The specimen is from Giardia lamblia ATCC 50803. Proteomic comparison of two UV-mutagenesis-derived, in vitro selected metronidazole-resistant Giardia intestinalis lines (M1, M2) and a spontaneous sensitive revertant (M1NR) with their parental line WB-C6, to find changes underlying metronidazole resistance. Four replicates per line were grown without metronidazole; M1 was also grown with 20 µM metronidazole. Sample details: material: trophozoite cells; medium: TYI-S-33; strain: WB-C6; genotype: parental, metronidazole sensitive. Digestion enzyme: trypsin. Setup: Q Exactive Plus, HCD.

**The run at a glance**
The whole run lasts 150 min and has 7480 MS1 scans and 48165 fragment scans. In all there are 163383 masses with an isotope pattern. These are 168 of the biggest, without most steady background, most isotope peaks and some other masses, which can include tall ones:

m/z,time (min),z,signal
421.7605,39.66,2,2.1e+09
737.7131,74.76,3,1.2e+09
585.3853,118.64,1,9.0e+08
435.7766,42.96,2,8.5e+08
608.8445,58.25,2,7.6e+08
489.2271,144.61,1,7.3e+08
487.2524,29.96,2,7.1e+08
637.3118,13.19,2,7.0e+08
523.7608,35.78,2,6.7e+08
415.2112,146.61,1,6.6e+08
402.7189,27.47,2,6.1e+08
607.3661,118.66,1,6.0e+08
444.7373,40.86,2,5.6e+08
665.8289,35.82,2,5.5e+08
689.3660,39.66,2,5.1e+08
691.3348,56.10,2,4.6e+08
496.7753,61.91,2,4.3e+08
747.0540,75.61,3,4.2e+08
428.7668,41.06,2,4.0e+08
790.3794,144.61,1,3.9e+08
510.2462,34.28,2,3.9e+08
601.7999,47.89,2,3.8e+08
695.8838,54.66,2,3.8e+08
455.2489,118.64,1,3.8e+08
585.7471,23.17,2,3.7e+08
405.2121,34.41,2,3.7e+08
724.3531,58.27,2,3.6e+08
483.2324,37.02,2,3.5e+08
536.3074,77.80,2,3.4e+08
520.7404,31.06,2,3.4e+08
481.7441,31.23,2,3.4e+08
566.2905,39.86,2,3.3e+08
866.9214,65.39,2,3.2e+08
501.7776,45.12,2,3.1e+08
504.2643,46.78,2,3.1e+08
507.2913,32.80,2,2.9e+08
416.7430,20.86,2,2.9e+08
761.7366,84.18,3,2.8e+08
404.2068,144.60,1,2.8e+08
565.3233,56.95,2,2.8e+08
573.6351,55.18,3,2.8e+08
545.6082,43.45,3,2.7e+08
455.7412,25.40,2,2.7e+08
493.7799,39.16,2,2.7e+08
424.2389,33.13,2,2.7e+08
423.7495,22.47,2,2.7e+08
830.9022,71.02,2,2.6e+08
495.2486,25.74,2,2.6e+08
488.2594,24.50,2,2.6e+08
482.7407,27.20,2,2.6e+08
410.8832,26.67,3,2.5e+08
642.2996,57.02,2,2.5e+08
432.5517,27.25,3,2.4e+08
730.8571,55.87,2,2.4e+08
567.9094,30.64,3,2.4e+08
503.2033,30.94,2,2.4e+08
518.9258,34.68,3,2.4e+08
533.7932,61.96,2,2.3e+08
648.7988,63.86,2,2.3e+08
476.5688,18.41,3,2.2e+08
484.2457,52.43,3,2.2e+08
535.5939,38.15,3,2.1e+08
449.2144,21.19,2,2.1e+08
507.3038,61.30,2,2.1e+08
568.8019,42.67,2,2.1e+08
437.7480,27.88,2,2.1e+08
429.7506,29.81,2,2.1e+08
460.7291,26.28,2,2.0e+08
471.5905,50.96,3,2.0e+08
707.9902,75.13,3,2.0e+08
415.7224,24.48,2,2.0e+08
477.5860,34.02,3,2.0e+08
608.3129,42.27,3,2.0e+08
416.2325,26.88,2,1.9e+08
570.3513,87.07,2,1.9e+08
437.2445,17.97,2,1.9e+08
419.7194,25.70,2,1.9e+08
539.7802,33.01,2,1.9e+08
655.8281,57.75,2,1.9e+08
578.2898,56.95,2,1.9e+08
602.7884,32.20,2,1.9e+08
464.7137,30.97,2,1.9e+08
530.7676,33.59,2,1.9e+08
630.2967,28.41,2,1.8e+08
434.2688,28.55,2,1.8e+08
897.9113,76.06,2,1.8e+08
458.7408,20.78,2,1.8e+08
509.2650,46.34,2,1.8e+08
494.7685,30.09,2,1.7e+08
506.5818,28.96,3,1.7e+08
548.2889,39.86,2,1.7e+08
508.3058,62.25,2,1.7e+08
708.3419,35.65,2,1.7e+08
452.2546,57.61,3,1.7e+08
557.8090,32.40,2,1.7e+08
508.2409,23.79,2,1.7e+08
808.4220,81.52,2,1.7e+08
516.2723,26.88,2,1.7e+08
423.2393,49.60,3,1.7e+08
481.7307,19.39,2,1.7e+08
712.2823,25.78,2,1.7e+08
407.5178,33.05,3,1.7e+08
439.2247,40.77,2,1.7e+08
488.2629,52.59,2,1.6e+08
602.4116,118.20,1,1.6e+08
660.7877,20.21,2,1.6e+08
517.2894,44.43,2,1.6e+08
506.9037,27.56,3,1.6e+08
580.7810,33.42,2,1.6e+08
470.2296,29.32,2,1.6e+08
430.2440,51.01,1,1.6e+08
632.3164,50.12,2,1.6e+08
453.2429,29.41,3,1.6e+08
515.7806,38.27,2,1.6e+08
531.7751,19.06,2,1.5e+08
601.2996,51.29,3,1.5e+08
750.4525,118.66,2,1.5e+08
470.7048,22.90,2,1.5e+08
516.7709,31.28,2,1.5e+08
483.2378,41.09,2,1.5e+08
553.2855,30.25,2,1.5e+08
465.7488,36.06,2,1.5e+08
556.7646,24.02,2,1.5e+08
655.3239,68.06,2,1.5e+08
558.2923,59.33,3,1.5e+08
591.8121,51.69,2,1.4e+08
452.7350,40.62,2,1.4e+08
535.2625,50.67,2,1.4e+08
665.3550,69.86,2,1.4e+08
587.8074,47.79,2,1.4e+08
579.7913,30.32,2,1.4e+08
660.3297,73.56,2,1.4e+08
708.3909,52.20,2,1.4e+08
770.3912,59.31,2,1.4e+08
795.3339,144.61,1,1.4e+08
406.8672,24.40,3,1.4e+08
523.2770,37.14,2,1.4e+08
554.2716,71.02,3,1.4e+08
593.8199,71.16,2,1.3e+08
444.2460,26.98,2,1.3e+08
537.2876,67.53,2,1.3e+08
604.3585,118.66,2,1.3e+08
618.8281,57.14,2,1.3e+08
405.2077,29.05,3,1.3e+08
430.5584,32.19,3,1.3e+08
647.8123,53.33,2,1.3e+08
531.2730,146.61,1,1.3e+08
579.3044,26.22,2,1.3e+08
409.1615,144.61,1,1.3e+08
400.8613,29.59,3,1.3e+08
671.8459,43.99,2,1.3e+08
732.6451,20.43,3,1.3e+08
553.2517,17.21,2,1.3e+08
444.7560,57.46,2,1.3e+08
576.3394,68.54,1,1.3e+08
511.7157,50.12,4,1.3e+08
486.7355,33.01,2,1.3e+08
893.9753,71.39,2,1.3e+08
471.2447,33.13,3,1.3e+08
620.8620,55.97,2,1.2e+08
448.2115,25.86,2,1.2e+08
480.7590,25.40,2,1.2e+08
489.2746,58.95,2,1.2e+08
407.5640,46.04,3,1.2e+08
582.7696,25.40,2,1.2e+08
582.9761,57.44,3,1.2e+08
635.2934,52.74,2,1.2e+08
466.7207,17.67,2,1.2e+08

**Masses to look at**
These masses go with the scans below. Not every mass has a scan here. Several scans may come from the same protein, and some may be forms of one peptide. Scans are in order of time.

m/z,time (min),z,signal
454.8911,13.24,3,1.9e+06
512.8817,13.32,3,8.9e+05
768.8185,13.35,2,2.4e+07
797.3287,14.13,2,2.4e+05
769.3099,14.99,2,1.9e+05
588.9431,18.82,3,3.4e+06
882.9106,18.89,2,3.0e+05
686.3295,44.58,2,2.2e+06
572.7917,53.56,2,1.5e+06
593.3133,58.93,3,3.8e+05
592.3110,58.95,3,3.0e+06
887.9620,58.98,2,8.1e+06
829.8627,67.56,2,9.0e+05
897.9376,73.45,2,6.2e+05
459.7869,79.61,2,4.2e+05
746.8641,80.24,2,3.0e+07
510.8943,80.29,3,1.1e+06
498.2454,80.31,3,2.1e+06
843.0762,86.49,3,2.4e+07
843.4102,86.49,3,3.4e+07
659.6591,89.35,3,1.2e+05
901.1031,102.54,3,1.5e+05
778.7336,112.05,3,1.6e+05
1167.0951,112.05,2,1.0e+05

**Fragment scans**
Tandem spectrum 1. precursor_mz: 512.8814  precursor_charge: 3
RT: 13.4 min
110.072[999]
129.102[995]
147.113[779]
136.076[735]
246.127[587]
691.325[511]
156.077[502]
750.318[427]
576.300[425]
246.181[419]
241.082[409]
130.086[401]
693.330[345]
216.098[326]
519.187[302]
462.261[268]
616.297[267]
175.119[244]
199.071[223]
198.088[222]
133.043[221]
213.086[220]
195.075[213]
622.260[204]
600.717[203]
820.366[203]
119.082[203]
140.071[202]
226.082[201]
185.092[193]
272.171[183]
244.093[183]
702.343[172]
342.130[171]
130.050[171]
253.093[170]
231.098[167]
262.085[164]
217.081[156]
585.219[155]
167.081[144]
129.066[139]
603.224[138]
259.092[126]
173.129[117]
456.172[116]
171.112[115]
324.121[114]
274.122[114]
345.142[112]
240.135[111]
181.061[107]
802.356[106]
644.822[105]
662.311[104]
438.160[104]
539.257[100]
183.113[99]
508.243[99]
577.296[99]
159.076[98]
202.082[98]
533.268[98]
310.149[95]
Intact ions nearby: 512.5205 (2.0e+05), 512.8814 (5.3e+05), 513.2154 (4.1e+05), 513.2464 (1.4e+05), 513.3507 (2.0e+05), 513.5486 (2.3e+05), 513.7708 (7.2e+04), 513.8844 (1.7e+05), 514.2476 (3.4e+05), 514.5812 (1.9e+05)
Ions assigned: 147.113 [y1 +K]; 246.181 [y2 +V]; 462.261 [y4 +SE]; 576.300 [y5 +N]; 691.325 [y6 +D]; 820.366 [y7 +E]; 259.092 [b2 +EE]; 603.224 [b5 +TNE]; 129.102 [y1-H2O]; 130.086 [y1-NH3]; 802.356 [y7-H2O]; 241.082 [b2-H2O]; 342.130 [b3-H2O]; 456.172 [b4-H2O]; 585.219 [b5-H2O]; 231.098 [a2]; 345.142 [int(ETN)]
Ranked matches:
1. EETNENEDNSEVK - confident
Source protein: Phosphoglycerate kinase (GL50803_0090872, A8BGV6)

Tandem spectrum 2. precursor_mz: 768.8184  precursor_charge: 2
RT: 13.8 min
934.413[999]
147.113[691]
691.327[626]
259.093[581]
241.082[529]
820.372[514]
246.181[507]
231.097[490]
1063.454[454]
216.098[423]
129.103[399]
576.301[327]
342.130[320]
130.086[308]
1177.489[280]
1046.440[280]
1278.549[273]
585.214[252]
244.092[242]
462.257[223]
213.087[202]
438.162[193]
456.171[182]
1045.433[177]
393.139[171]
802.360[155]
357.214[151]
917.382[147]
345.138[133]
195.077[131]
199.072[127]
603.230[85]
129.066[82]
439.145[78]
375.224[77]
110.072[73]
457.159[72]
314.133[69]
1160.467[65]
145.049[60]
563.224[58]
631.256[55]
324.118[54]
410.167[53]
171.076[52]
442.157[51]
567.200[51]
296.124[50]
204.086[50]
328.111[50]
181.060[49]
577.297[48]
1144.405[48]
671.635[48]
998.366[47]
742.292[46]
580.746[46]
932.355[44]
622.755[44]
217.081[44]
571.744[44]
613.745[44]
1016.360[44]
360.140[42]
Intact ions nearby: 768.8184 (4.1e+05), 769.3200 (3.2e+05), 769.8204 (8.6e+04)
The same neutral mass as scan 1, at another charge and at about the same time. Shared peaks include that scan's b2, b5, y1, y2, y4, y5, y6 and y7.
Ions assigned: 147.113 [y1 +K]; 246.181 [y2 +V]; 375.224 [y3 +E]; 462.257 [y4 +S]; 576.301 [y5 +N]; 691.327 [y6 +D]; 820.372 [y7 +E]; 934.413 [y8 +N]; 1063.454 [y9 +E]; 1177.489 [y10 +N]; 1278.549 [y11 +T]; 259.093 [b2 +EE]; 360.140 [b3 +T]; 603.230 [b5 +NE]; 129.103 [y1-H2O]; 130.086 [y1-NH3]; 357.214 [y3-H2O]; 802.360 [y7-H2O]; 917.382 [y8-NH3]; 1160.467 [y10-NH3]; 241.082 [b2-H2O]; 342.130 [b3-H2O]; 456.171 [b4-H2O]; 457.159 [b4-NH3]; 585.214 [b5-H2O]; 1144.405 [b10-H2O]; 231.097 [a2]; 199.072 [int(SE-H2O)]; 216.098 [int(TN)]; 217.081 [int(SE)]; 244.092 [int(NE)]; 345.138 [int(ETN)]
Ranked matches:
1. EETNENEDNSEVK - confident
Source protein: Phosphoglycerate kinase (GL50803_0090872, A8BGV6)

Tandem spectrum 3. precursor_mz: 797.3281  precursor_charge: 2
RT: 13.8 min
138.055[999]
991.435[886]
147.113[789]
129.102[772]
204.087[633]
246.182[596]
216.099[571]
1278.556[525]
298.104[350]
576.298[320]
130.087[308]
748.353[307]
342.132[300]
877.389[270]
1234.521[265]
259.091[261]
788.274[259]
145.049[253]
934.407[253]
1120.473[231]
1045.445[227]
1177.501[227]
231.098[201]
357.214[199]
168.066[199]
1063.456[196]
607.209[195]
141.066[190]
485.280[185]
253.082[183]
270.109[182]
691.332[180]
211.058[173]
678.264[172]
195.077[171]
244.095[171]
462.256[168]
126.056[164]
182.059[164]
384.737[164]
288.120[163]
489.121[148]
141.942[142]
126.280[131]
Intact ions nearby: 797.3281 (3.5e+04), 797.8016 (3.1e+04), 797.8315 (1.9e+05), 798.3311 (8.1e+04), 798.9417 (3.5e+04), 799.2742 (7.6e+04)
Ions assigned: 147.113 [y1 +K]; 246.182 [y2 +V]; 462.256 [y4 +SE]; 576.298 [y5 +N]; 748.353 [y6 +D[+57.0215]]; 877.389 [y7 +E]; 991.435 [y8 +N]; 1120.473 [y9 +E]; 1234.521 [y10 +N]; 259.091 [b2 +EE]; 129.102 [y1-H2O]; 130.087 [y1-NH3]; 357.214 [y3-H2O]; 342.132 [b3-H2O]; 231.098 [a2]
Ranked matches:
1. EETNENED[+57.0215]NSEVK - possible
2. EETNENE[+57.0215]DNSEVK - unlikely
Source protein: Phosphoglycerate kinase (GL50803_0090872, A8BGV6), if the peptide is right

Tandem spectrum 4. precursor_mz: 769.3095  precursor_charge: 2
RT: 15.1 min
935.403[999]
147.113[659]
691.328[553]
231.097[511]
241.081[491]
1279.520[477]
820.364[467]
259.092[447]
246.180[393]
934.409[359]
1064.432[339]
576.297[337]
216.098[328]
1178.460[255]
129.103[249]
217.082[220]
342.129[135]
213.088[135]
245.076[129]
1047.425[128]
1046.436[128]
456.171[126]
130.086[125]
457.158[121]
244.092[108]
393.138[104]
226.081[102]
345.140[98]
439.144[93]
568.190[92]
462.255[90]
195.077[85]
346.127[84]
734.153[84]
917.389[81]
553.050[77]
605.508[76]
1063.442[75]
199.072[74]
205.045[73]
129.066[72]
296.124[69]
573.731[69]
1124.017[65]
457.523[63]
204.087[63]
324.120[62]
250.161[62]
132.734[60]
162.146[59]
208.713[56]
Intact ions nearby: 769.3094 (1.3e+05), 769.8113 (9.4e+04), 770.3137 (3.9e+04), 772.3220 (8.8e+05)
Compared with scan 1, the neutral mass is about 0.98 Da heavier. Recurring here: that scan's b2, y1, y2, y4, y5, y6 and y7.
Ions assigned: 147.113 [y1 +K]; 246.180 [y2 +V]; 462.255 [y4 +SE]; 576.297 [y5 +N]; 691.328 [y6 +D]; 820.364 [y7 +E]; 935.403 [y8 +N[+0.9840]]; 1064.432 [y9 +E]; 1279.520 [y11 +TN]; 259.092 [b2 +EE]; 129.103 [y1-H2O]; 130.086 [y1-NH3]; 917.389 [y8-H2O]; 1046.436 [y9-H2O]; 241.081 [b2-H2O]; 342.129 [b3-H2O]; 456.171 [b4-H2O]; 457.158 [b4-NH3]; 231.097 [a2]; 199.072 [int(SE-H2O)]; 216.098 [int(TN)]; 217.082 [int(SE)]; 226.081 [int(NE-H2O)]; 244.092 [int(NE)]; 245.076 [int(EN[+0.9840])]; 345.140 [int(ETN)]
Ranked matches:
1. EETNEN[+0.9840]EDNSEVK - probable
Source protein: Phosphoglycerate kinase (GL50803_0090872, A8BGV6)

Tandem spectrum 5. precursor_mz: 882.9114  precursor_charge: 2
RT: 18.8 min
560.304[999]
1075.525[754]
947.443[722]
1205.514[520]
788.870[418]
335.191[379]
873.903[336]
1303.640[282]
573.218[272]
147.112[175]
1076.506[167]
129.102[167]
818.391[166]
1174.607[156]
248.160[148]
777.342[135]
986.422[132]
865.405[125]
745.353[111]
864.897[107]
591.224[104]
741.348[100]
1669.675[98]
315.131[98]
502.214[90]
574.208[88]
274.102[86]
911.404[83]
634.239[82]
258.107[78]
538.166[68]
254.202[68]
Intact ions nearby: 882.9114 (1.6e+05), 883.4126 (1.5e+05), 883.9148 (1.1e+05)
Ions assigned: 147.112 [y1 +K]; 248.160 [y2 +T]; 335.191 [y3 +S]; 560.304 [y5 +PQ]; 1075.525 [y9]; 1303.640 [y11 +EV]; 745.353 [y13²⁺ +GE]; 788.870 [y14²⁺ +S]; 591.224 [b6]; 818.391 [b8 +VK]; 1205.514 [b11 +EEE]; 129.102 [y1-H2O]; 258.107 [b3-H2O]; 315.131 [b4-H2O]; 573.218 [b6-H2O]; 873.903 [p-H2O²⁺]; 274.102 [int(SGE)]
Ranked matches:
1. STSGEEVKEEEPQSTK - confident
Source protein: Thioredoxin (GL50803_0024979, A8B2S0)

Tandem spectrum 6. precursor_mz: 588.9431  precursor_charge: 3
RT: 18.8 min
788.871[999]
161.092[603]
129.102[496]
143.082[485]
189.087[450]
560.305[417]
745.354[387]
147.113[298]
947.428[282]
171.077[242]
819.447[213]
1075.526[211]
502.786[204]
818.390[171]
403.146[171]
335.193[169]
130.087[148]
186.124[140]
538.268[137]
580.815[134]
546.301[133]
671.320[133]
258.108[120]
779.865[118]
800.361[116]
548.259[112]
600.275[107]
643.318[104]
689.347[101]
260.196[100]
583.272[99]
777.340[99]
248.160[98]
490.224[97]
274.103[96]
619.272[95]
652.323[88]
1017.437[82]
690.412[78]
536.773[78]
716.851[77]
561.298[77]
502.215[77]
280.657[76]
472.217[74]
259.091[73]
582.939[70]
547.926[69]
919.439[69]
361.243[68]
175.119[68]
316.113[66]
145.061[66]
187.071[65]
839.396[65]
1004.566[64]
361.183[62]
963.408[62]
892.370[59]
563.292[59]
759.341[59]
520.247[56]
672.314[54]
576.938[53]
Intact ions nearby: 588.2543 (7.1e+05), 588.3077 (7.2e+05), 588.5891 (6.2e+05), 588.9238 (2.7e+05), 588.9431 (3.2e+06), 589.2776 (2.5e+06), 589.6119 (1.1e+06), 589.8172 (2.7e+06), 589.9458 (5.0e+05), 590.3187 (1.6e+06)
Same neutral mass as scan 5, at another charge and at about the same time. Recurring here: that scan's b8, y1, y2, y3, y5, y9, y13²⁺ and y14²⁺.
Ions assigned: 147.113 [y1 +K]; 248.160 [y2 +T]; 335.193 [y3 +S]; 560.305 [y5 +PQ]; 280.657 [y5²⁺]; 689.347 [y6 +E]; 1075.526 [y9 +KEE]; 538.268 [y9²⁺]; 652.323 [y11²⁺ +EV]; 716.851 [y12²⁺ +E]; 745.354 [y13²⁺ +G]; 788.871 [y14²⁺ +S]; 839.396 [y15²⁺ +T]; 189.087 [b2 +ST]; 818.390 [b8]; 947.428 [b9 +E]; 759.341 [b14²⁺]; 129.102 [y1-H2O]; 130.087 [y1-NH3]; 672.314 [y6-NH3]; 643.318 [y11-H2O²⁺]; 779.865 [y14-H2O²⁺]; 171.077 [b2-H2O]; 258.108 [b3-H2O]; 161.092 [a2]; 582.939 [p-H2O³⁺]; 583.272 [p-NH3³⁺]; 145.061 [int(SG)]; 187.071 [int(GE)]; 259.091 [int(EE)]; 274.103 [int(SGE)]; 316.113 [int(GEE)]; 403.146 [int(SGEE)]
Ranked matches:
1. STSGEEVKEEEPQSTK - confident
Source protein: Thioredoxin (GL50803_0024979, A8B2S0)
Likely interfering peptide: SSGKEESITIK (2+), giving 260.196 [y2]; 361.243 [y3]; 819.447 [y7]; 919.439 [b9]; 1004.566 [y9]

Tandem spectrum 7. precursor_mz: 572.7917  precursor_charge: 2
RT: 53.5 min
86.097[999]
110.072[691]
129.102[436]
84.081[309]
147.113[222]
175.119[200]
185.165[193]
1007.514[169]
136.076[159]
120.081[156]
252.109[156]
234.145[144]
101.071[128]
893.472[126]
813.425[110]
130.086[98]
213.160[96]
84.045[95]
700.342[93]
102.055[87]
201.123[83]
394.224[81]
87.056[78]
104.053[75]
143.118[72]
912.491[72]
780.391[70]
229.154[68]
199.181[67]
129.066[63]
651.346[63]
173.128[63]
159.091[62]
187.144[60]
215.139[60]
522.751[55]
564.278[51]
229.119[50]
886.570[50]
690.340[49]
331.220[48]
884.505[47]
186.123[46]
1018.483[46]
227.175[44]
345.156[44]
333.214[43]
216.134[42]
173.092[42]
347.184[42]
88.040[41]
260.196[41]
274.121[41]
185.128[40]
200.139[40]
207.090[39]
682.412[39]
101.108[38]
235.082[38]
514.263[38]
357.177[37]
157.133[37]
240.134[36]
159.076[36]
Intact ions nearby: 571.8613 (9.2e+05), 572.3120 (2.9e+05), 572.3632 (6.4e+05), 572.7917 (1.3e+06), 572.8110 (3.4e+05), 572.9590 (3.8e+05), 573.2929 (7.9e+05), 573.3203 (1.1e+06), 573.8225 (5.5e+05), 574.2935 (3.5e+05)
Ions assigned: 175.119 [y1 +R]; 651.346 [y5]; 780.391 [y6 +E]; 893.472 [y7 +L]; 1007.514 [y8 +N]; 252.109 [b2 +HN]; 235.082 [b2-NH3]; 347.184 [b3-H2O]; 564.278 [p-NH3²⁺]; 357.177 [int(NLE)]; 84.045 [Imm-E-H2O]; 86.097 [Imm-L/I]; 87.056 [Imm-N]; 102.055 [Imm-E]; 110.072 [Imm-H]; 120.081 [Imm-F]
Ranked matches:
1. HNLESFLER - confident
Source protein: Thioredoxin (GL50803_0024979, A8B2S0)

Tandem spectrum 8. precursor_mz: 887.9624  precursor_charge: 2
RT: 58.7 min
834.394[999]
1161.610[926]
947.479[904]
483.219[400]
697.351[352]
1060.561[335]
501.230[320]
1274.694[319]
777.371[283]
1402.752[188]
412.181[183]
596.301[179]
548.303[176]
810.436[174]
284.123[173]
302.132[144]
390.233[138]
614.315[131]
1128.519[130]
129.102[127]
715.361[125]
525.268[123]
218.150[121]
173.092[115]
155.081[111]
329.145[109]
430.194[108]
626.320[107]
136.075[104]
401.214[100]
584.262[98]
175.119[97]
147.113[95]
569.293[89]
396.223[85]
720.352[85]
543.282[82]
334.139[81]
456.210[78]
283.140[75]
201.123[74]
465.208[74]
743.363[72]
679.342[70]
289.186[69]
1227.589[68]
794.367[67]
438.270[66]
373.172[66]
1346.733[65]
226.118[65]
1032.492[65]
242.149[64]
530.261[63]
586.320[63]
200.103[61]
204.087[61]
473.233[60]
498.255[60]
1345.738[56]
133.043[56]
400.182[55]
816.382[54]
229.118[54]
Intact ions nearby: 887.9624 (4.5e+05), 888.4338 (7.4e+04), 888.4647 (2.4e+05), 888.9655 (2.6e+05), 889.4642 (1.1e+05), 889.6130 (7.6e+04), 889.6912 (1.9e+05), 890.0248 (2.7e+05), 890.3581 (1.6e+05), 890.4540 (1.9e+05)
Ions assigned: 147.113 [y1 +K]; 218.150 [y2 +A]; 289.186 [y3 +A]; 390.233 [y4 +T]; 548.303 [y6 +SA]; 720.352 [y8 +GD]; 777.371 [y9 +G]; 834.394 [y10 +G]; 947.479 [y11 +I]; 1060.561 [y12 +I]; 1161.610 [y13 +T]; 1274.694 [y14 +I]; 1345.738 [y15 +A]; 1402.752 [y16 +G]; 173.092 [b2 +AT]; 302.132 [b3 +E]; 373.172 [b4 +A]; 430.194 [b5 +G]; 501.230 [b6 +A]; 614.315 [b7 +I]; 715.361 [b8 +T]; 129.102 [y1-H2O]; 201.123 [y2-NH3]; 816.382 [y10-H2O]; 155.081 [b2-H2O]; 284.123 [b3-H2O]; 412.181 [b5-H2O]; 483.219 [b6-H2O]; 596.301 [b7-H2O]; 697.351 [b8-H2O]; 810.436 [b9-H2O]; 473.233 [a6]; 586.320 [a7]; 200.103 [int(AGA)]; 242.149 [int(GAI)]; 329.145 [int(EAGA)]; 1346.733 [y15 13C]
Ranked matches:
1. ATEAGAITIIGGGDSATAAK - confident
Source protein: Phosphoglycerate kinase (GL50803_0090872, A8BGV6)

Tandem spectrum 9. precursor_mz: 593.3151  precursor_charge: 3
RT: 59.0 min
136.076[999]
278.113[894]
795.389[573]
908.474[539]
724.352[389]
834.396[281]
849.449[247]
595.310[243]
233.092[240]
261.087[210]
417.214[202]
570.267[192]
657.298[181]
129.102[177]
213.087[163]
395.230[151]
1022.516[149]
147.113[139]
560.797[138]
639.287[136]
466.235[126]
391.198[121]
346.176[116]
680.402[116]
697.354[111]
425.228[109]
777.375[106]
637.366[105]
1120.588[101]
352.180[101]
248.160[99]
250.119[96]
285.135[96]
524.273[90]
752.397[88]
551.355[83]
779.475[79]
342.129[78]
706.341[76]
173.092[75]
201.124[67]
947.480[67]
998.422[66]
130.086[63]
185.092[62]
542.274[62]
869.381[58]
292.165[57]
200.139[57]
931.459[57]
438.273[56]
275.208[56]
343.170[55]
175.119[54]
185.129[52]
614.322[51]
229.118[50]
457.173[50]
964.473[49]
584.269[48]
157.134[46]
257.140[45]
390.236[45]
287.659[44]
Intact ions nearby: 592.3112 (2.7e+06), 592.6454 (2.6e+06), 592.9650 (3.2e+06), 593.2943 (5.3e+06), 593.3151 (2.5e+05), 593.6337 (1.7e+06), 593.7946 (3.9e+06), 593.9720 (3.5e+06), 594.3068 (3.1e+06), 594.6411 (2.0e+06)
Ions assigned: 147.113 [y1 +K]; 390.236 [y4 +TAA]; 777.375 [y9]; 834.396 [y10 +G]; 947.480 [y11 +I]; 173.092 [b2 +AT]; 614.322 [b7]; 129.102 [y1-H2O]; 130.086 [y1-NH3]; 200.139 [y2-H2O]; 201.124 [y2-NH3]; 697.354 [b8-H2O]
Ranked matches:
1. ATEAGAITIIGGGDSATAAK at M+3 - probable
Source protein: Phosphoglycerate kinase (GL50803_0090872, A8BGV6)

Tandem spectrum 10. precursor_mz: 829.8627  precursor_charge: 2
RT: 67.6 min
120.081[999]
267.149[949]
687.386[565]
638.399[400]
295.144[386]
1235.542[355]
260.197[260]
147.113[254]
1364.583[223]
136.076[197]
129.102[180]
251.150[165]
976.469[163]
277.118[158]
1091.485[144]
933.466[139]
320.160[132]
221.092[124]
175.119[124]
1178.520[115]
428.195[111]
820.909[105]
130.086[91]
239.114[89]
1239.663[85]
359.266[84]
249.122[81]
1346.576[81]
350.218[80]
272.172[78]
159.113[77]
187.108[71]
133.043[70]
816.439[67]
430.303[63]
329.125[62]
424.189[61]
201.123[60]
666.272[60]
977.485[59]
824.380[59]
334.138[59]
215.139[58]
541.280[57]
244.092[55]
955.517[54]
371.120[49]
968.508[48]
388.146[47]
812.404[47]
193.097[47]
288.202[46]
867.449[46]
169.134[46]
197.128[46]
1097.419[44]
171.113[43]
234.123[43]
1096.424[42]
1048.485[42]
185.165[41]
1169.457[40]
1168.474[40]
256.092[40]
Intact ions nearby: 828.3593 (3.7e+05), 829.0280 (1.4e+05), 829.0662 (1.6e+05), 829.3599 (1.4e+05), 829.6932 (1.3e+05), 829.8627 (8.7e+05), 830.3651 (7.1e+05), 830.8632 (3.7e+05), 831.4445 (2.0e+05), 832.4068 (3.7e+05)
Ions assigned: 147.113 [y1 +K]; 260.197 [y2 +L]; 359.266 [y3 +V]; 430.303 [y4 +A]; 687.386 [y6 +PC[+57.0215]]; 1091.485 [y9 +DC[+57.0215]E]; 1178.520 [y10 +S]; 1235.542 [y11 +G]; 1364.583 [y12 +E]; 295.144 [b2 +FF]; 424.189 [b3 +E]; 129.102 [y1-H2O]; 130.086 [y1-NH3]; 1346.576 [y12-H2O]; 267.149 [a2]; 171.113 [int(AV)]; 249.122 [int(FE-CO)]; 277.118 [int(FE)]; 334.138 [int(FEG)]; 428.195 [int(PC[+57.0215]AV)]; 541.280 [int(PC[+57.0215]AVL)]; 120.081 [Imm-F]; 133.043 [Imm-C(cam)]
Ranked matches:
1. FFEGSDC[+57.0215]EPC[+57.0215]AVLK - confident
Source protein: Thioredoxin (GL50803_0024979, A8B2S0)

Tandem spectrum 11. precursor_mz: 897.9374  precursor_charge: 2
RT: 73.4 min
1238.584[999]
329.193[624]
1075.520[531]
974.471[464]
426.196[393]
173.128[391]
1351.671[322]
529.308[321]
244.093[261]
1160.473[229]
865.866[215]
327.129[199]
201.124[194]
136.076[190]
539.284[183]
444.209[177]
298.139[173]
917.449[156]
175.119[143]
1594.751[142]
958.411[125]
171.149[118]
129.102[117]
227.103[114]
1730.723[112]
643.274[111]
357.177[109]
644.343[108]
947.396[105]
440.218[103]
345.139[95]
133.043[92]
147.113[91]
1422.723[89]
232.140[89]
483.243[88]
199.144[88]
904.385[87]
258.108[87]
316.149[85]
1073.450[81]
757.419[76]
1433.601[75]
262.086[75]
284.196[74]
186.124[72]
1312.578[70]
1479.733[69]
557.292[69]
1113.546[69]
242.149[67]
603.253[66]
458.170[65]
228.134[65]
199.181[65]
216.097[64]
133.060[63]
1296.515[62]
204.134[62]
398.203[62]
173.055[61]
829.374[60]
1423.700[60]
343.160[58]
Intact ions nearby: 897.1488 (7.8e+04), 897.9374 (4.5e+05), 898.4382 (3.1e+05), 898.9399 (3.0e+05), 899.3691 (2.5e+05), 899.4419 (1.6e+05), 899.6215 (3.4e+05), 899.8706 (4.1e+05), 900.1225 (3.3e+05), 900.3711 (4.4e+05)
Ions assigned: 175.119 [y1 +R]; 232.140 [y2 +G]; 329.193 [y3 +P]; 529.308 [y5 +SL]; 644.343 [y6 +D]; 757.419 [y7 +I]; 917.449 [y8 +C[+57.0215]]; 974.471 [y9 +G]; 1075.520 [y10 +T]; 1238.584 [y11 +Y]; 1351.671 [y12 +I]; 1479.733 [y14 +GA]; 1594.751 [y15 +D]; 201.124 [b2 +TV]; 316.149 [b3 +D]; 444.209 [b5 +GA]; 557.292 [b6 +I]; 298.139 [b3-H2O]; 426.196 [b5-H2O]; 539.284 [b6-H2O]; 173.128 [a2]; 173.055 [int(DG)]; 242.149 [int(GAI)]; 244.093 [int(DGA)]; 343.160 [int(VDGA)]; 357.177 [int(DGAI)]; 133.043 [Imm-C(cam)]; 136.076 [Imm-Y]
Ranked matches:
1. TVDGAIYTGC[+57.0215]IDSLPGR - confident
Source protein: Uncharacterized protein (GL50803_0014458, A8BYY6)

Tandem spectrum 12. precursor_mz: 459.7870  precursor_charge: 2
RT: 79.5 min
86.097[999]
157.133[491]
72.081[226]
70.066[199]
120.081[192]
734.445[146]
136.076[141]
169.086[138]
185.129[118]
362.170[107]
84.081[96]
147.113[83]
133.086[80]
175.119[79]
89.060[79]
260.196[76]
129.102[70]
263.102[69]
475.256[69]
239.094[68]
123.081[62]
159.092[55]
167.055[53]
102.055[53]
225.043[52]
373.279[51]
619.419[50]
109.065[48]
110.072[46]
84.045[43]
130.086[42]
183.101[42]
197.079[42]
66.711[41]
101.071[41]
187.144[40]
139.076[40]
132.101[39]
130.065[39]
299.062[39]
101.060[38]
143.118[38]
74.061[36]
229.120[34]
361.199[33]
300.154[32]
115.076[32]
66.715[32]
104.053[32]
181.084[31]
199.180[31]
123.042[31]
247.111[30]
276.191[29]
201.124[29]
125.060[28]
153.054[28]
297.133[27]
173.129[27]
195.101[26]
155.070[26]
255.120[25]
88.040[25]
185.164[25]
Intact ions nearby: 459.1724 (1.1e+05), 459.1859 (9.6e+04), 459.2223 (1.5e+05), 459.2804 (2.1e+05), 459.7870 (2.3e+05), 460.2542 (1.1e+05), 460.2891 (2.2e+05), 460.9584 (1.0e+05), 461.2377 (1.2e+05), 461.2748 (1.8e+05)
Ions assigned: 147.113 [y1 +K]; 260.196 [y2 +L]; 373.279 [y3 +I]; 619.419 [y5 +FV]; 734.445 [y6 +D]; 185.129 [b2 +AL]; 300.154 [b3 +D]; 129.102 [y1-H2O]; 130.086 [y1-NH3]; 157.133 [a2]; 201.124 [int(LD-CO)]; 229.120 [int(LD)]; 263.102 [int(DF)]; 362.170 [int(DFV)]; 475.256 [int(LDFV)]; 72.081 [Imm-V]; 84.081 [Imm-K-NH3]; 86.097 [Imm-L/I]; 88.040 [Imm-D]; 120.081 [Imm-F]
Ranked matches:
1. ALDFVILK - possible
Source protein: Thioredoxin (GL50803_0024979, A8B2S0), if the peptide is right

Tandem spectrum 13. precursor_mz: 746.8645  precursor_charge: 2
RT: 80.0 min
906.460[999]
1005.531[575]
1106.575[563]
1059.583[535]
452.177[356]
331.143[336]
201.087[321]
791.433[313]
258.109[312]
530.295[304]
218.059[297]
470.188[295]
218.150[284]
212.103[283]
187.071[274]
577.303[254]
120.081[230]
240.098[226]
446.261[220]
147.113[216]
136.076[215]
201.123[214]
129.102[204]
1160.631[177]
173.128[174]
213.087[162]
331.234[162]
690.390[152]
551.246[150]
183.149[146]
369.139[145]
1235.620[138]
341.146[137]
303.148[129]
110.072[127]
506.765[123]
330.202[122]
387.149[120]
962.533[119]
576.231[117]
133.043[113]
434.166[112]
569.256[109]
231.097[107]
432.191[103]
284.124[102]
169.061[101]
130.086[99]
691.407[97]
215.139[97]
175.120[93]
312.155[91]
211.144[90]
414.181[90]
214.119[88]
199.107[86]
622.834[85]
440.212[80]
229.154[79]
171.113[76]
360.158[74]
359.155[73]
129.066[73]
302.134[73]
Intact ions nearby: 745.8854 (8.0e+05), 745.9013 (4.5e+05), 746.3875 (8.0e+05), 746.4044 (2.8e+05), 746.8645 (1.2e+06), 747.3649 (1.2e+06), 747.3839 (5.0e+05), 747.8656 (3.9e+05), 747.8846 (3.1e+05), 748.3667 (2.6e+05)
Ions assigned: 147.113 [y1 +K]; 218.150 [y2 +A]; 331.234 [y3 +I]; 446.261 [y4 +D]; 577.303 [y5 +M]; 690.390 [y6 +L]; 791.433 [y7 +T]; 906.460 [y8 +D]; 1005.531 [y9 +V]; 1106.575 [y10 +T]; 1235.620 [y11 +E]; 187.071 [b2 +EG]; 258.109 [b3 +A]; 387.149 [b4 +E]; 129.102 [y1-H2O]; 130.086 [y1-NH3]; 201.123 [y2-NH3]; 169.061 [b2-H2O]; 240.098 [b3-H2O]; 369.139 [b4-H2O]; 470.188 [b5-H2O]; 569.256 [b6-H2O]; 359.155 [a4]; 129.066 [int(GA)]; 201.087 [int(AE)]; 213.087 [int(ET-H2O)]; 215.139 [int(TL)]; 231.097 [int(ET)]; 284.124 [int(AET-H2O)]; 302.134 [int(AET)]; 360.158 [int(LMD)]
Ranked matches:
1. EGAETVDTLMDIAK - confident
Source protein: Phosphoglycerate kinase (GL50803_0090872, A8BGV6)
Likely interfering peptide: C[+57.0215]GITPPDILYVSR (2+), giving 175.120 [y1]; 218.059 [b2]; 331.143 [b3]; 432.191 [b4]; 962.533 [y8]; 1059.583 [y9]; 1160.631 [y10]

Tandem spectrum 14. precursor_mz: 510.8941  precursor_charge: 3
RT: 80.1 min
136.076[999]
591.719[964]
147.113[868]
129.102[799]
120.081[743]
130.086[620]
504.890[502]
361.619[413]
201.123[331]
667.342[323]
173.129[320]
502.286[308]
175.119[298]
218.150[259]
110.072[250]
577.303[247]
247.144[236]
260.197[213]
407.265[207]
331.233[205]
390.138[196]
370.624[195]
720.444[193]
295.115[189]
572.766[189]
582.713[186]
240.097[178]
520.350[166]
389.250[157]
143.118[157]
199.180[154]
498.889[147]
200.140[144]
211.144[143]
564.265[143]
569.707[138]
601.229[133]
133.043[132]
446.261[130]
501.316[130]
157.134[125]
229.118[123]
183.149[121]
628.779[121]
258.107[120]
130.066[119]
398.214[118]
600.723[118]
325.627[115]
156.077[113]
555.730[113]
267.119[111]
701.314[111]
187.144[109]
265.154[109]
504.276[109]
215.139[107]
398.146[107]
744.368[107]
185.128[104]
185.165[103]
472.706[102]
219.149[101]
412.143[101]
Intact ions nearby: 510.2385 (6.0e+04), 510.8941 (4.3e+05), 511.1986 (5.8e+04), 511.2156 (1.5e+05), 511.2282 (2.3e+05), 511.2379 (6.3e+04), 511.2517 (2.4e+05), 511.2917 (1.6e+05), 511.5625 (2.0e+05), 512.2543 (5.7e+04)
Relative to scan 13, this peptide measures about 37.95 Da heavier. Shared peaks include that scan's b3, y1, y2, y3, y4 and y5.
Ions assigned: 147.113 [y1 +K]; 218.150 [y2 +A]; 331.233 [y3 +I]; 446.261 [y4 +D]; 577.303 [y5 +M]; 472.706 [y8²⁺ +D[+37.9469]TL]; 572.766 [y10²⁺ +TV]; 701.314 [y13²⁺ +GAE]; 258.107 [b3 +EGA]; 129.102 [y1-H2O]; 130.086 [y1-NH3]; 200.140 [y2-H2O]; 201.123 [y2-NH3]; 628.779 [y11-NH3²⁺]; 240.097 [b3-H2O]; 504.890 [p-H2O³⁺]
Ranked matches:
1. EGAETVDTLMDIAK with a calcium ion in place of two protons (+37.947 Da) (unlocalised) - probable
Source protein: Phosphoglycerate kinase (GL50803_0090872, A8BGV6)

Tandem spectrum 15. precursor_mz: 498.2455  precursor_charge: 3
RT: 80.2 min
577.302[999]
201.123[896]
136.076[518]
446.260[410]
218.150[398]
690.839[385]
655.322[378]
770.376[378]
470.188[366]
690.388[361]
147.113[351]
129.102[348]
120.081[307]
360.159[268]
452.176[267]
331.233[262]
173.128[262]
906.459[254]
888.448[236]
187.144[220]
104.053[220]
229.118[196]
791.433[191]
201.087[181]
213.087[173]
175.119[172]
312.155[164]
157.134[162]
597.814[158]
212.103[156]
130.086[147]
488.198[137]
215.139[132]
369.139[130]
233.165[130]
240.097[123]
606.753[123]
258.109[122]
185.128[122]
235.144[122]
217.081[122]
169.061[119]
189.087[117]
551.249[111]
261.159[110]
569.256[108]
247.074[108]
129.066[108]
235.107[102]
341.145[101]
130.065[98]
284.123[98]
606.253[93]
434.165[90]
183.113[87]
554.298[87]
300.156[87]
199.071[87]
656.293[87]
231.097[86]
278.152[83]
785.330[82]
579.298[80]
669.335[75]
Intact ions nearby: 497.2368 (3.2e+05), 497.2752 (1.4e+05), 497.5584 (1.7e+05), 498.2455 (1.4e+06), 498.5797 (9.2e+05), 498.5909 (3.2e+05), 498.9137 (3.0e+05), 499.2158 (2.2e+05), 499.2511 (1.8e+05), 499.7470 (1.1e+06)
The same neutral mass as scan 13, at another charge and at about the same time. The peaks in common include that scan's y1, y2, y3, y4, y5, y6, y7 and y8.
Ions assigned: 147.113 [y1 +K]; 218.150 [y2 +A]; 331.233 [y3 +I]; 446.260 [y4 +D]; 577.302 [y5 +M]; 690.388 [y6 +L]; 791.433 [y7 +T]; 906.459 [y8 +D]; 258.109 [b3 +EGA]; 488.198 [b5 +ET]; 129.102 [y1-H2O]; 130.086 [y1-NH3]; 201.123 [y2-NH3]; 888.448 [y8-H2O]; 169.061 [b2-H2O]; 240.097 [b3-H2O]; 369.139 [b4-H2O]; 470.188 [b5-H2O]; 569.256 [b6-H2O]; 785.330 [b8-H2O]; 129.066 [int(GA)]; 157.134 [int(IA-CO)]; 185.128 [int(IA)]; 187.144 [int(TL-CO)]; 189.087 [int(DT-CO)]; 199.071 [int(DT-H2O)]; 201.087 [int(AE)]; 213.087 [int(ET-H2O)]; 215.139 [int(TL)]; 217.081 [int(DT)]; 229.118 [int(DI)]; 231.097 [int(ET)]; 247.074 [int(MD)]; 300.156 [int(DIA)]; 360.159 [int(LMD)]; 104.053 [Imm-M]
Ranked matches:
1. EGAETVDTLMDIAK - confident
Source protein: Phosphoglycerate kinase (GL50803_0090872, A8BGV6)

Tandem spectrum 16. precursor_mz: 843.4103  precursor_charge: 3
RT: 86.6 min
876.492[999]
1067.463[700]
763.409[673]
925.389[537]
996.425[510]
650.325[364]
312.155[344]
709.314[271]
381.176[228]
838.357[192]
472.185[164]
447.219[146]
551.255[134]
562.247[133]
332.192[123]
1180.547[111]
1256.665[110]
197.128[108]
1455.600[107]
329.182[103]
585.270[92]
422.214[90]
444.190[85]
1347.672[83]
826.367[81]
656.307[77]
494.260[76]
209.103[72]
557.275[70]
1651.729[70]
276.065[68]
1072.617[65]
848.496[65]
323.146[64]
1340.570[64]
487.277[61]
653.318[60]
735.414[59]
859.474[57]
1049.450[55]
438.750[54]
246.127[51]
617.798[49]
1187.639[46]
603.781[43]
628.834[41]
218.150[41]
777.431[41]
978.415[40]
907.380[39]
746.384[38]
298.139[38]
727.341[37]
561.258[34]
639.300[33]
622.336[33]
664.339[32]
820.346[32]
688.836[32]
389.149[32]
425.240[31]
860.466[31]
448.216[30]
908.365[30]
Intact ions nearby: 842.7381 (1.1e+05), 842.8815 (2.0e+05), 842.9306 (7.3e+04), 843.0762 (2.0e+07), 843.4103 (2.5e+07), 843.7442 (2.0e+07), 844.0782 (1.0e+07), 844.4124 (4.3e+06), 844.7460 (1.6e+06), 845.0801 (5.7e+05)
Ions assigned: 218.150 [y2 +AK]; 332.192 [y3 +N]; 447.219 [y4 +D]; 562.247 [y5 +D]; 709.314 [y6 +F]; 838.357 [y7 +E]; 925.389 [y8 +S]; 996.425 [y9 +A]; 1067.463 [y10 +A]; 1180.547 [y11 +I]; 1340.570 [y12 +C[+57.0215]]; 1455.600 [y13 +D]; 1651.729 [y15 +PV]; 826.367 [y15²⁺]; 209.103 [b2 +AH]; 323.146 [b3 +N]; 422.214 [b4 +V]; 551.255 [b5 +E]; 650.325 [b6 +V]; 763.409 [b7 +I]; 876.492 [b8 +L]; 438.750 [b8²⁺]; 487.277 [b9²⁺ +P]; 1072.617 [b10 +V]; 1187.639 [b11 +D]; 1347.672 [b12 +C[+57.0215]]; 820.346 [y7-H2O]; 907.380 [y8-H2O]; 908.365 [y8-NH3]; 978.415 [y9-H2O]; 1049.450 [y10-H2O]; 746.384 [b7-NH3]; 859.474 [b8-NH3]; 735.414 [a7]; 848.496 [a8]; 197.128 [int(PV)]; 276.065 [int(DC[+57.0215])]; 312.155 [int(PVD)]; 389.149 [int(DC[+57.0215]I)]; 425.240 [int(LPVD)]; 472.185 [int(PVDC[+57.0215])]; 585.270 [int(PVDC[+57.0215]I)]; 656.307 [int(PVDC[+57.0215]IA)]
Ranked matches:
1. AHNVEVILPVDC[+57.0215]IAASEFDDNAK at M+1 - confident
Source protein: Phosphoglycerate kinase (GL50803_0090872, A8BGV6)

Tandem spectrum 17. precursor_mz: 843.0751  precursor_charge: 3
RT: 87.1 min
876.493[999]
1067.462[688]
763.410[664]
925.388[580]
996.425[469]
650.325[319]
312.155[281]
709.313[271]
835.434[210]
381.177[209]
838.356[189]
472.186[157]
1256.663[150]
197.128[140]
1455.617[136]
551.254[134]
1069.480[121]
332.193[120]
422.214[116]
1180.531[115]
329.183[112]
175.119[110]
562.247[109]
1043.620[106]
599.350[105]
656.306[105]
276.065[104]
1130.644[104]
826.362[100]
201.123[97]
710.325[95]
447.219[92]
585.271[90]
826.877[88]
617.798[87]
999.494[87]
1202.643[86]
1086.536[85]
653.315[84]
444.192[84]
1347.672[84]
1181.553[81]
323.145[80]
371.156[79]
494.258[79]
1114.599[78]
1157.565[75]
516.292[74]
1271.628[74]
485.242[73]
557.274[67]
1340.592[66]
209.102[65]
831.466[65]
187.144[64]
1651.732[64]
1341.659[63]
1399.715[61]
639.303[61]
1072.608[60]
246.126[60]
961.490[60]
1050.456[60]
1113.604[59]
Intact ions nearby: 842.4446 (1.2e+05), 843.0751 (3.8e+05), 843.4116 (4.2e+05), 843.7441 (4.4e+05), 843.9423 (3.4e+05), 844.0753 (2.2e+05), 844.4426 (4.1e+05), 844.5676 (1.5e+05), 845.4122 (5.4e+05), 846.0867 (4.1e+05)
Ions assigned: 332.193 [y3 +NAK]; 447.219 [y4 +D]; 562.247 [y5 +D]; 709.313 [y6 +F]; 838.356 [y7 +E]; 925.388 [y8 +S]; 996.425 [y9 +A]; 1067.462 [y10 +A]; 1340.592 [y12 +C[+57.0215]I]; 1455.617 [y13 +D]; 1651.732 [y15 +PV]; 826.362 [y15²⁺]; 209.102 [b2 +AH]; 323.145 [b3 +N]; 422.214 [b4 +V]; 551.254 [b5 +E]; 650.325 [b6 +V]; 763.410 [b7 +I]; 876.493 [b8 +L]; 1072.608 [b10 +PV]; 1347.672 [b12 +DC[+57.0215]]; 201.123 [y2-NH3]; 197.128 [int(PV)]; 276.065 [int(DC[+57.0215])]; 312.155 [int(PVD)]; 472.186 [int(PVDC[+57.0215])]; 585.271 [int(PVDC[+57.0215]I)]; 656.306 [int(PVDC[+57.0215]IA)]
Ranked matches:
1. AHNVEVILPVDC[+57.0215]IAASEFDDNAK - confident
Source protein: Phosphoglycerate kinase (GL50803_0090872, A8BGV6)

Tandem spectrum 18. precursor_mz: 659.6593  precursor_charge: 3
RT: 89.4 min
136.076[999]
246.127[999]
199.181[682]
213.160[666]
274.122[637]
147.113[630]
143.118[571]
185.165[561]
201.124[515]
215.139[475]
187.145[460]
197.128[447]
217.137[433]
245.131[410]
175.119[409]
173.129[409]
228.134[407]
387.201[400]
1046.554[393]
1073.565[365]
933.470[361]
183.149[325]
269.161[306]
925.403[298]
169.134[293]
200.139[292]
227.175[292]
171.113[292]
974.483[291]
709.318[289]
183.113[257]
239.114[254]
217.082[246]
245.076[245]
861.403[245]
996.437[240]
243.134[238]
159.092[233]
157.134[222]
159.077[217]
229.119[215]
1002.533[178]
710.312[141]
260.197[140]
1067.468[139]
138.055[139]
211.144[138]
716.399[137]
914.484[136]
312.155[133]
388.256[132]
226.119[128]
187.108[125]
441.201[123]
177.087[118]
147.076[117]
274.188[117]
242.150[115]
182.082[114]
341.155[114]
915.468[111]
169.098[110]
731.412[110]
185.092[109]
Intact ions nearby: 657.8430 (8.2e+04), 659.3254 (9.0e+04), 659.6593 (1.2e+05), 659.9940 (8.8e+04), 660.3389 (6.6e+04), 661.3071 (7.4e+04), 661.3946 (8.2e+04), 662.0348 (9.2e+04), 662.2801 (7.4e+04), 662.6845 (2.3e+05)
Compared with scan 17, the neutral mass is about 550.25 Da lighter. The peaks in common include that scan's y6, y8, y9 and y10. Shifted by that mass: scan 17's b7 to 213.160 (b2 here).
Ions assigned: 147.113 [y1 +K]; 709.318 [y6]; 925.403 [y8 +SE]; 996.437 [y9 +A]; 1067.468 [y10 +A]; 213.160 [b2 +VI]; 200.139 [y2-H2O]; 201.124 [y2-NH3]; 185.165 [a2]
Ranked matches:
1. VILPVDC[+57.0215]IAASEFDDNAK - probable
Source protein: Phosphoglycerate kinase (GL50803_0090872, A8BGV6)

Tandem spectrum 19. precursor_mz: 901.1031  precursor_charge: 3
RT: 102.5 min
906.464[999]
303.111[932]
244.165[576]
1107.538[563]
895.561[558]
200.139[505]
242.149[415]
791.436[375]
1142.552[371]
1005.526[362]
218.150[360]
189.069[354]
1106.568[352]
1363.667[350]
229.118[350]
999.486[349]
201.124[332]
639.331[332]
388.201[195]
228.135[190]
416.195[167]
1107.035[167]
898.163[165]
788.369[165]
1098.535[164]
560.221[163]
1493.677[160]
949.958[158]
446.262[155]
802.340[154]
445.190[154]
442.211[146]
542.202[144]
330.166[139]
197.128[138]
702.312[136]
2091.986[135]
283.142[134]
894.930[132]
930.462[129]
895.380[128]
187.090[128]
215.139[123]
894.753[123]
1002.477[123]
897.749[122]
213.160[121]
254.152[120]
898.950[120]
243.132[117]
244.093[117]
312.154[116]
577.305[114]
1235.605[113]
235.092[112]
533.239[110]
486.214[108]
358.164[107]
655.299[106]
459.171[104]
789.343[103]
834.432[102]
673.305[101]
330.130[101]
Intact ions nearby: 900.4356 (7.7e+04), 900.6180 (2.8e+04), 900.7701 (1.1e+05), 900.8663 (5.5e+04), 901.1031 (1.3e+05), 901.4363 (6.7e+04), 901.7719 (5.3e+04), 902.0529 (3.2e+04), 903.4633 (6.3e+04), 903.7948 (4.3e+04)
Ions assigned: 218.150 [y2 +AK]; 446.262 [y4 +DI]; 577.305 [y5 +M]; 791.436 [y7 +TL]; 906.464 [y8 +D]; 1005.526 [y9 +V]; 1106.568 [y10 +T]; 1235.605 [y11 +E]; 1363.667 [y13 +GA]; 949.958 [y17²⁺]; 1107.035 [y20²⁺ +NSL]; 1142.552 [y21²⁺ +A]; 189.069 [b2 +GM]; 303.111 [b3 +N]; 416.195 [b4 +I]; 200.139 [y2-H2O]; 201.124 [y2-NH3]; 1098.535 [y20-NH3²⁺]; 788.369 [b15-H2O²⁺]; 388.201 [a4]; 894.753 [p-NH3³⁺]; 197.128 [int(TL-H2O)]; 215.139 [int(TL)]; 228.135 [int(NI)]; 229.118 [int(DI)]; 312.154 [int(ETV-H2O)]; 330.166 [int(ETV)]; 445.190 [int(ETVD)]; 1107.538 [y20²⁺ 13C]
Ranked matches:
1. GMNIANSLYDKEGAETVDTLMDIAK at M+2 - confident
Source protein: Phosphoglycerate kinase (GL50803_0090872, A8BGV6)

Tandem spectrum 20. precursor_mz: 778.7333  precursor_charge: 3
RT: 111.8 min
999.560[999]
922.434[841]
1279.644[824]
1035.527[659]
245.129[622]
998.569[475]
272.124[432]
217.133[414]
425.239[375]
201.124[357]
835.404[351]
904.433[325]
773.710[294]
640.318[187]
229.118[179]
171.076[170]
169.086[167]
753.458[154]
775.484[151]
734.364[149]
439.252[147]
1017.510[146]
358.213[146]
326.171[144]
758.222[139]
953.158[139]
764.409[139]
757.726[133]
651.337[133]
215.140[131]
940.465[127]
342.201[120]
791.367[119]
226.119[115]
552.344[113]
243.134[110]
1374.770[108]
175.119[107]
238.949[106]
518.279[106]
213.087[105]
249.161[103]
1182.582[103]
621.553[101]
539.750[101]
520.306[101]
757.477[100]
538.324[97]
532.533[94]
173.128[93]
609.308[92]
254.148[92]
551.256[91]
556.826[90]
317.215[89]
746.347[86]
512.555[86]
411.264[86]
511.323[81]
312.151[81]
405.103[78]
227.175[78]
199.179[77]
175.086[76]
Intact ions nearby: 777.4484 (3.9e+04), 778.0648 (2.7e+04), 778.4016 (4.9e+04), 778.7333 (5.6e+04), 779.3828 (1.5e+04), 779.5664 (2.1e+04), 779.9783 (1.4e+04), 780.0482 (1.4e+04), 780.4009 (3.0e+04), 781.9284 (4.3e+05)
Ions assigned: 518.279 [y4]; 734.364 [y6 +TD]; 835.404 [y7 +T]; 922.434 [y8 +S]; 1035.527 [y9 +I]; 1182.582 [y10 +F]; 1279.644 [y11 +P]; 640.318 [y11²⁺]; 940.465 [b9]; 904.433 [y8-H2O]; 1017.510 [y9-H2O]; 171.076 [b2-H2O]; 272.124 [b3-H2O]; 326.171 [int(PDL)]; 342.201 [int(DLL)]; 358.213 [int(LPF)]; 439.252 [int(PDLL)]; 651.337 [int(PDPDLL)]
Ranked matches:
1. STTPDPDLLLPFISTTDIEEK at M+2 - probable
Source protein: Thioredoxin (GL50803_0024979, A8B2S0)

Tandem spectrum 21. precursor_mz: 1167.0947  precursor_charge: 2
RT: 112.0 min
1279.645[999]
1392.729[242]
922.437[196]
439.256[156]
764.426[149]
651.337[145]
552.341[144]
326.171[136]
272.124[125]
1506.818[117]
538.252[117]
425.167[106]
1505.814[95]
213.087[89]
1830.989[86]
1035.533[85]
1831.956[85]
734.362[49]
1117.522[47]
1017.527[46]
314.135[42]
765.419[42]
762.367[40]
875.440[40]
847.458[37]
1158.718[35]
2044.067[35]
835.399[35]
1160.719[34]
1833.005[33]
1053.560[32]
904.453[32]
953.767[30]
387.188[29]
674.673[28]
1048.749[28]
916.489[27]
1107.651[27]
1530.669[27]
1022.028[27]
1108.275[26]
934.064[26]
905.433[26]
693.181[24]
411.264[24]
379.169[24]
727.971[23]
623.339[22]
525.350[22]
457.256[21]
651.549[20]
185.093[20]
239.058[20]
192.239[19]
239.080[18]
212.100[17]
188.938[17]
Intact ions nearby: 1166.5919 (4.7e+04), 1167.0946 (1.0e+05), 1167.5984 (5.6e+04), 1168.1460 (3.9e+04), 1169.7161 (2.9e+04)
Ions assigned: 734.362 [y6]; 835.399 [y7 +T]; 922.437 [y8 +S]; 1035.533 [y9 +I]; 1279.645 [y11 +PF]; 1392.729 [y12 +L]; 1505.814 [y13 +L]; 1830.989 [y16 +PDL]; 1022.028 [y18²⁺ +PD]; 387.188 [b4]; 1053.560 [b10]; 1017.527 [y9-H2O]; 272.124 [b3-H2O]; 185.093 [int(PD-CO)]; 213.087 [int(PD)]; 314.135 [int(TPD)]; 326.171 [int(PDL)]; 425.167 [int(PDPD)]; 439.256 [int(PDLL)]; 538.252 [int(PDPDL)]; 552.341 [int(PDLLL)]; 651.337 [int(PDPDLL)]; 1506.818 [y13 13C]
Ranked matches:
1. STTPDPDLLLPFISTTDIEEK at M+1 - confident
Source protein: Thioredoxin (GL50803_0024979, A8B2S0)

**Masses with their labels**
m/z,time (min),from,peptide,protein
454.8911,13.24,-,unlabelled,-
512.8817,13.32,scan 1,EETNENEDNSEVK,Phosphoglycerate kinase (A8BGV6)
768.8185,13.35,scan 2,EETNENEDNSEVK,Phosphoglycerate kinase (A8BGV6)
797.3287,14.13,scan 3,EETNENED[+57.0215]NSEVK (only a guess),"Phosphoglycerate kinase (A8BGV6), if the peptide is right"
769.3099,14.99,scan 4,EETNEN[+0.9840]EDNSEVK,Phosphoglycerate kinase (A8BGV6)
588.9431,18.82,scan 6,STSGEEVKEEEPQSTK,Thioredoxin (A8B2S0)
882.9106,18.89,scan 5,STSGEEVKEEEPQSTK,Thioredoxin (A8B2S0)
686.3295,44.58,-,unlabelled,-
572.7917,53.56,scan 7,HNLESFLER,Thioredoxin (A8B2S0)
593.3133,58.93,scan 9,ATEAGAITIIGGGDSATAAK at M+3,Phosphoglycerate kinase (A8BGV6)
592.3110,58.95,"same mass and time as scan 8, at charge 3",ATEAGAITIIGGGDSATAAK,Phosphoglycerate kinase (A8BGV6)
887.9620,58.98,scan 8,ATEAGAITIIGGGDSATAAK,Phosphoglycerate kinase (A8BGV6)
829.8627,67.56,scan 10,FFEGSDC[+57.0215]EPC[+57.0215]AVLK,Thioredoxin (A8B2S0)
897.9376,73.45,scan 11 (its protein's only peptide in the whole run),TVDGAIYTGC[+57.0215]IDSLPGR,Uncharacterized protein (A8BYY6) (rests on one peptide)
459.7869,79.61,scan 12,ALDFVILK (uncertain),"Thioredoxin (A8B2S0), if the peptide is right"
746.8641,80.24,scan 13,EGAETVDTLMDIAK,Phosphoglycerate kinase (A8BGV6)
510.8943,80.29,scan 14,EGAETVDTLMDIAK with a calcium ion in place of two protons (+37.947 Da); the site is not settled,Phosphoglycerate kinase (A8BGV6)
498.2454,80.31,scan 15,EGAETVDTLMDIAK,Phosphoglycerate kinase (A8BGV6)
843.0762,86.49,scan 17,AHNVEVILPVDC[+57.0215]IAASEFDDNAK,Phosphoglycerate kinase (A8BGV6)
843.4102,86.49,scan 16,AHNVEVILPVDC[+57.0215]IAASEFDDNAK at M+1,Phosphoglycerate kinase (A8BGV6)
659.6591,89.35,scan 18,VILPVDC[+57.0215]IAASEFDDNAK,Phosphoglycerate kinase (A8BGV6)
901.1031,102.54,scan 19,GMNIANSLYDKEGAETVDTLMDIAK at M+2,Phosphoglycerate kinase (A8BGV6)
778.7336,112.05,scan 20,STTPDPDLLLPFISTTDIEEK at M+2,Thioredoxin (A8B2S0)
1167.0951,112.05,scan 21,STTPDPDLLLPFISTTDIEEK at M+1,Thioredoxin (A8B2S0)

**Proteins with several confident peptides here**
- Scans 1, 2, 4, 8, 9, 13, 14, 15, 16, 17, 18 and 19: 6 peptides of Phosphoglycerate kinase (GL50803_0090872, A8BGV6). These scans cover residues 127-139, 241-288 and 353-372 of its 409 residues. Scan 3 may belong here too.
- Scans 5, 6, 7, 10, 20 and 21: 4 peptides of Thioredoxin (GL50803_0024979, A8B2S0). These scans cover residues 66-74, 115-135, 174-187 and 287-302 of its 346 residues. Scan 12 may belong here too.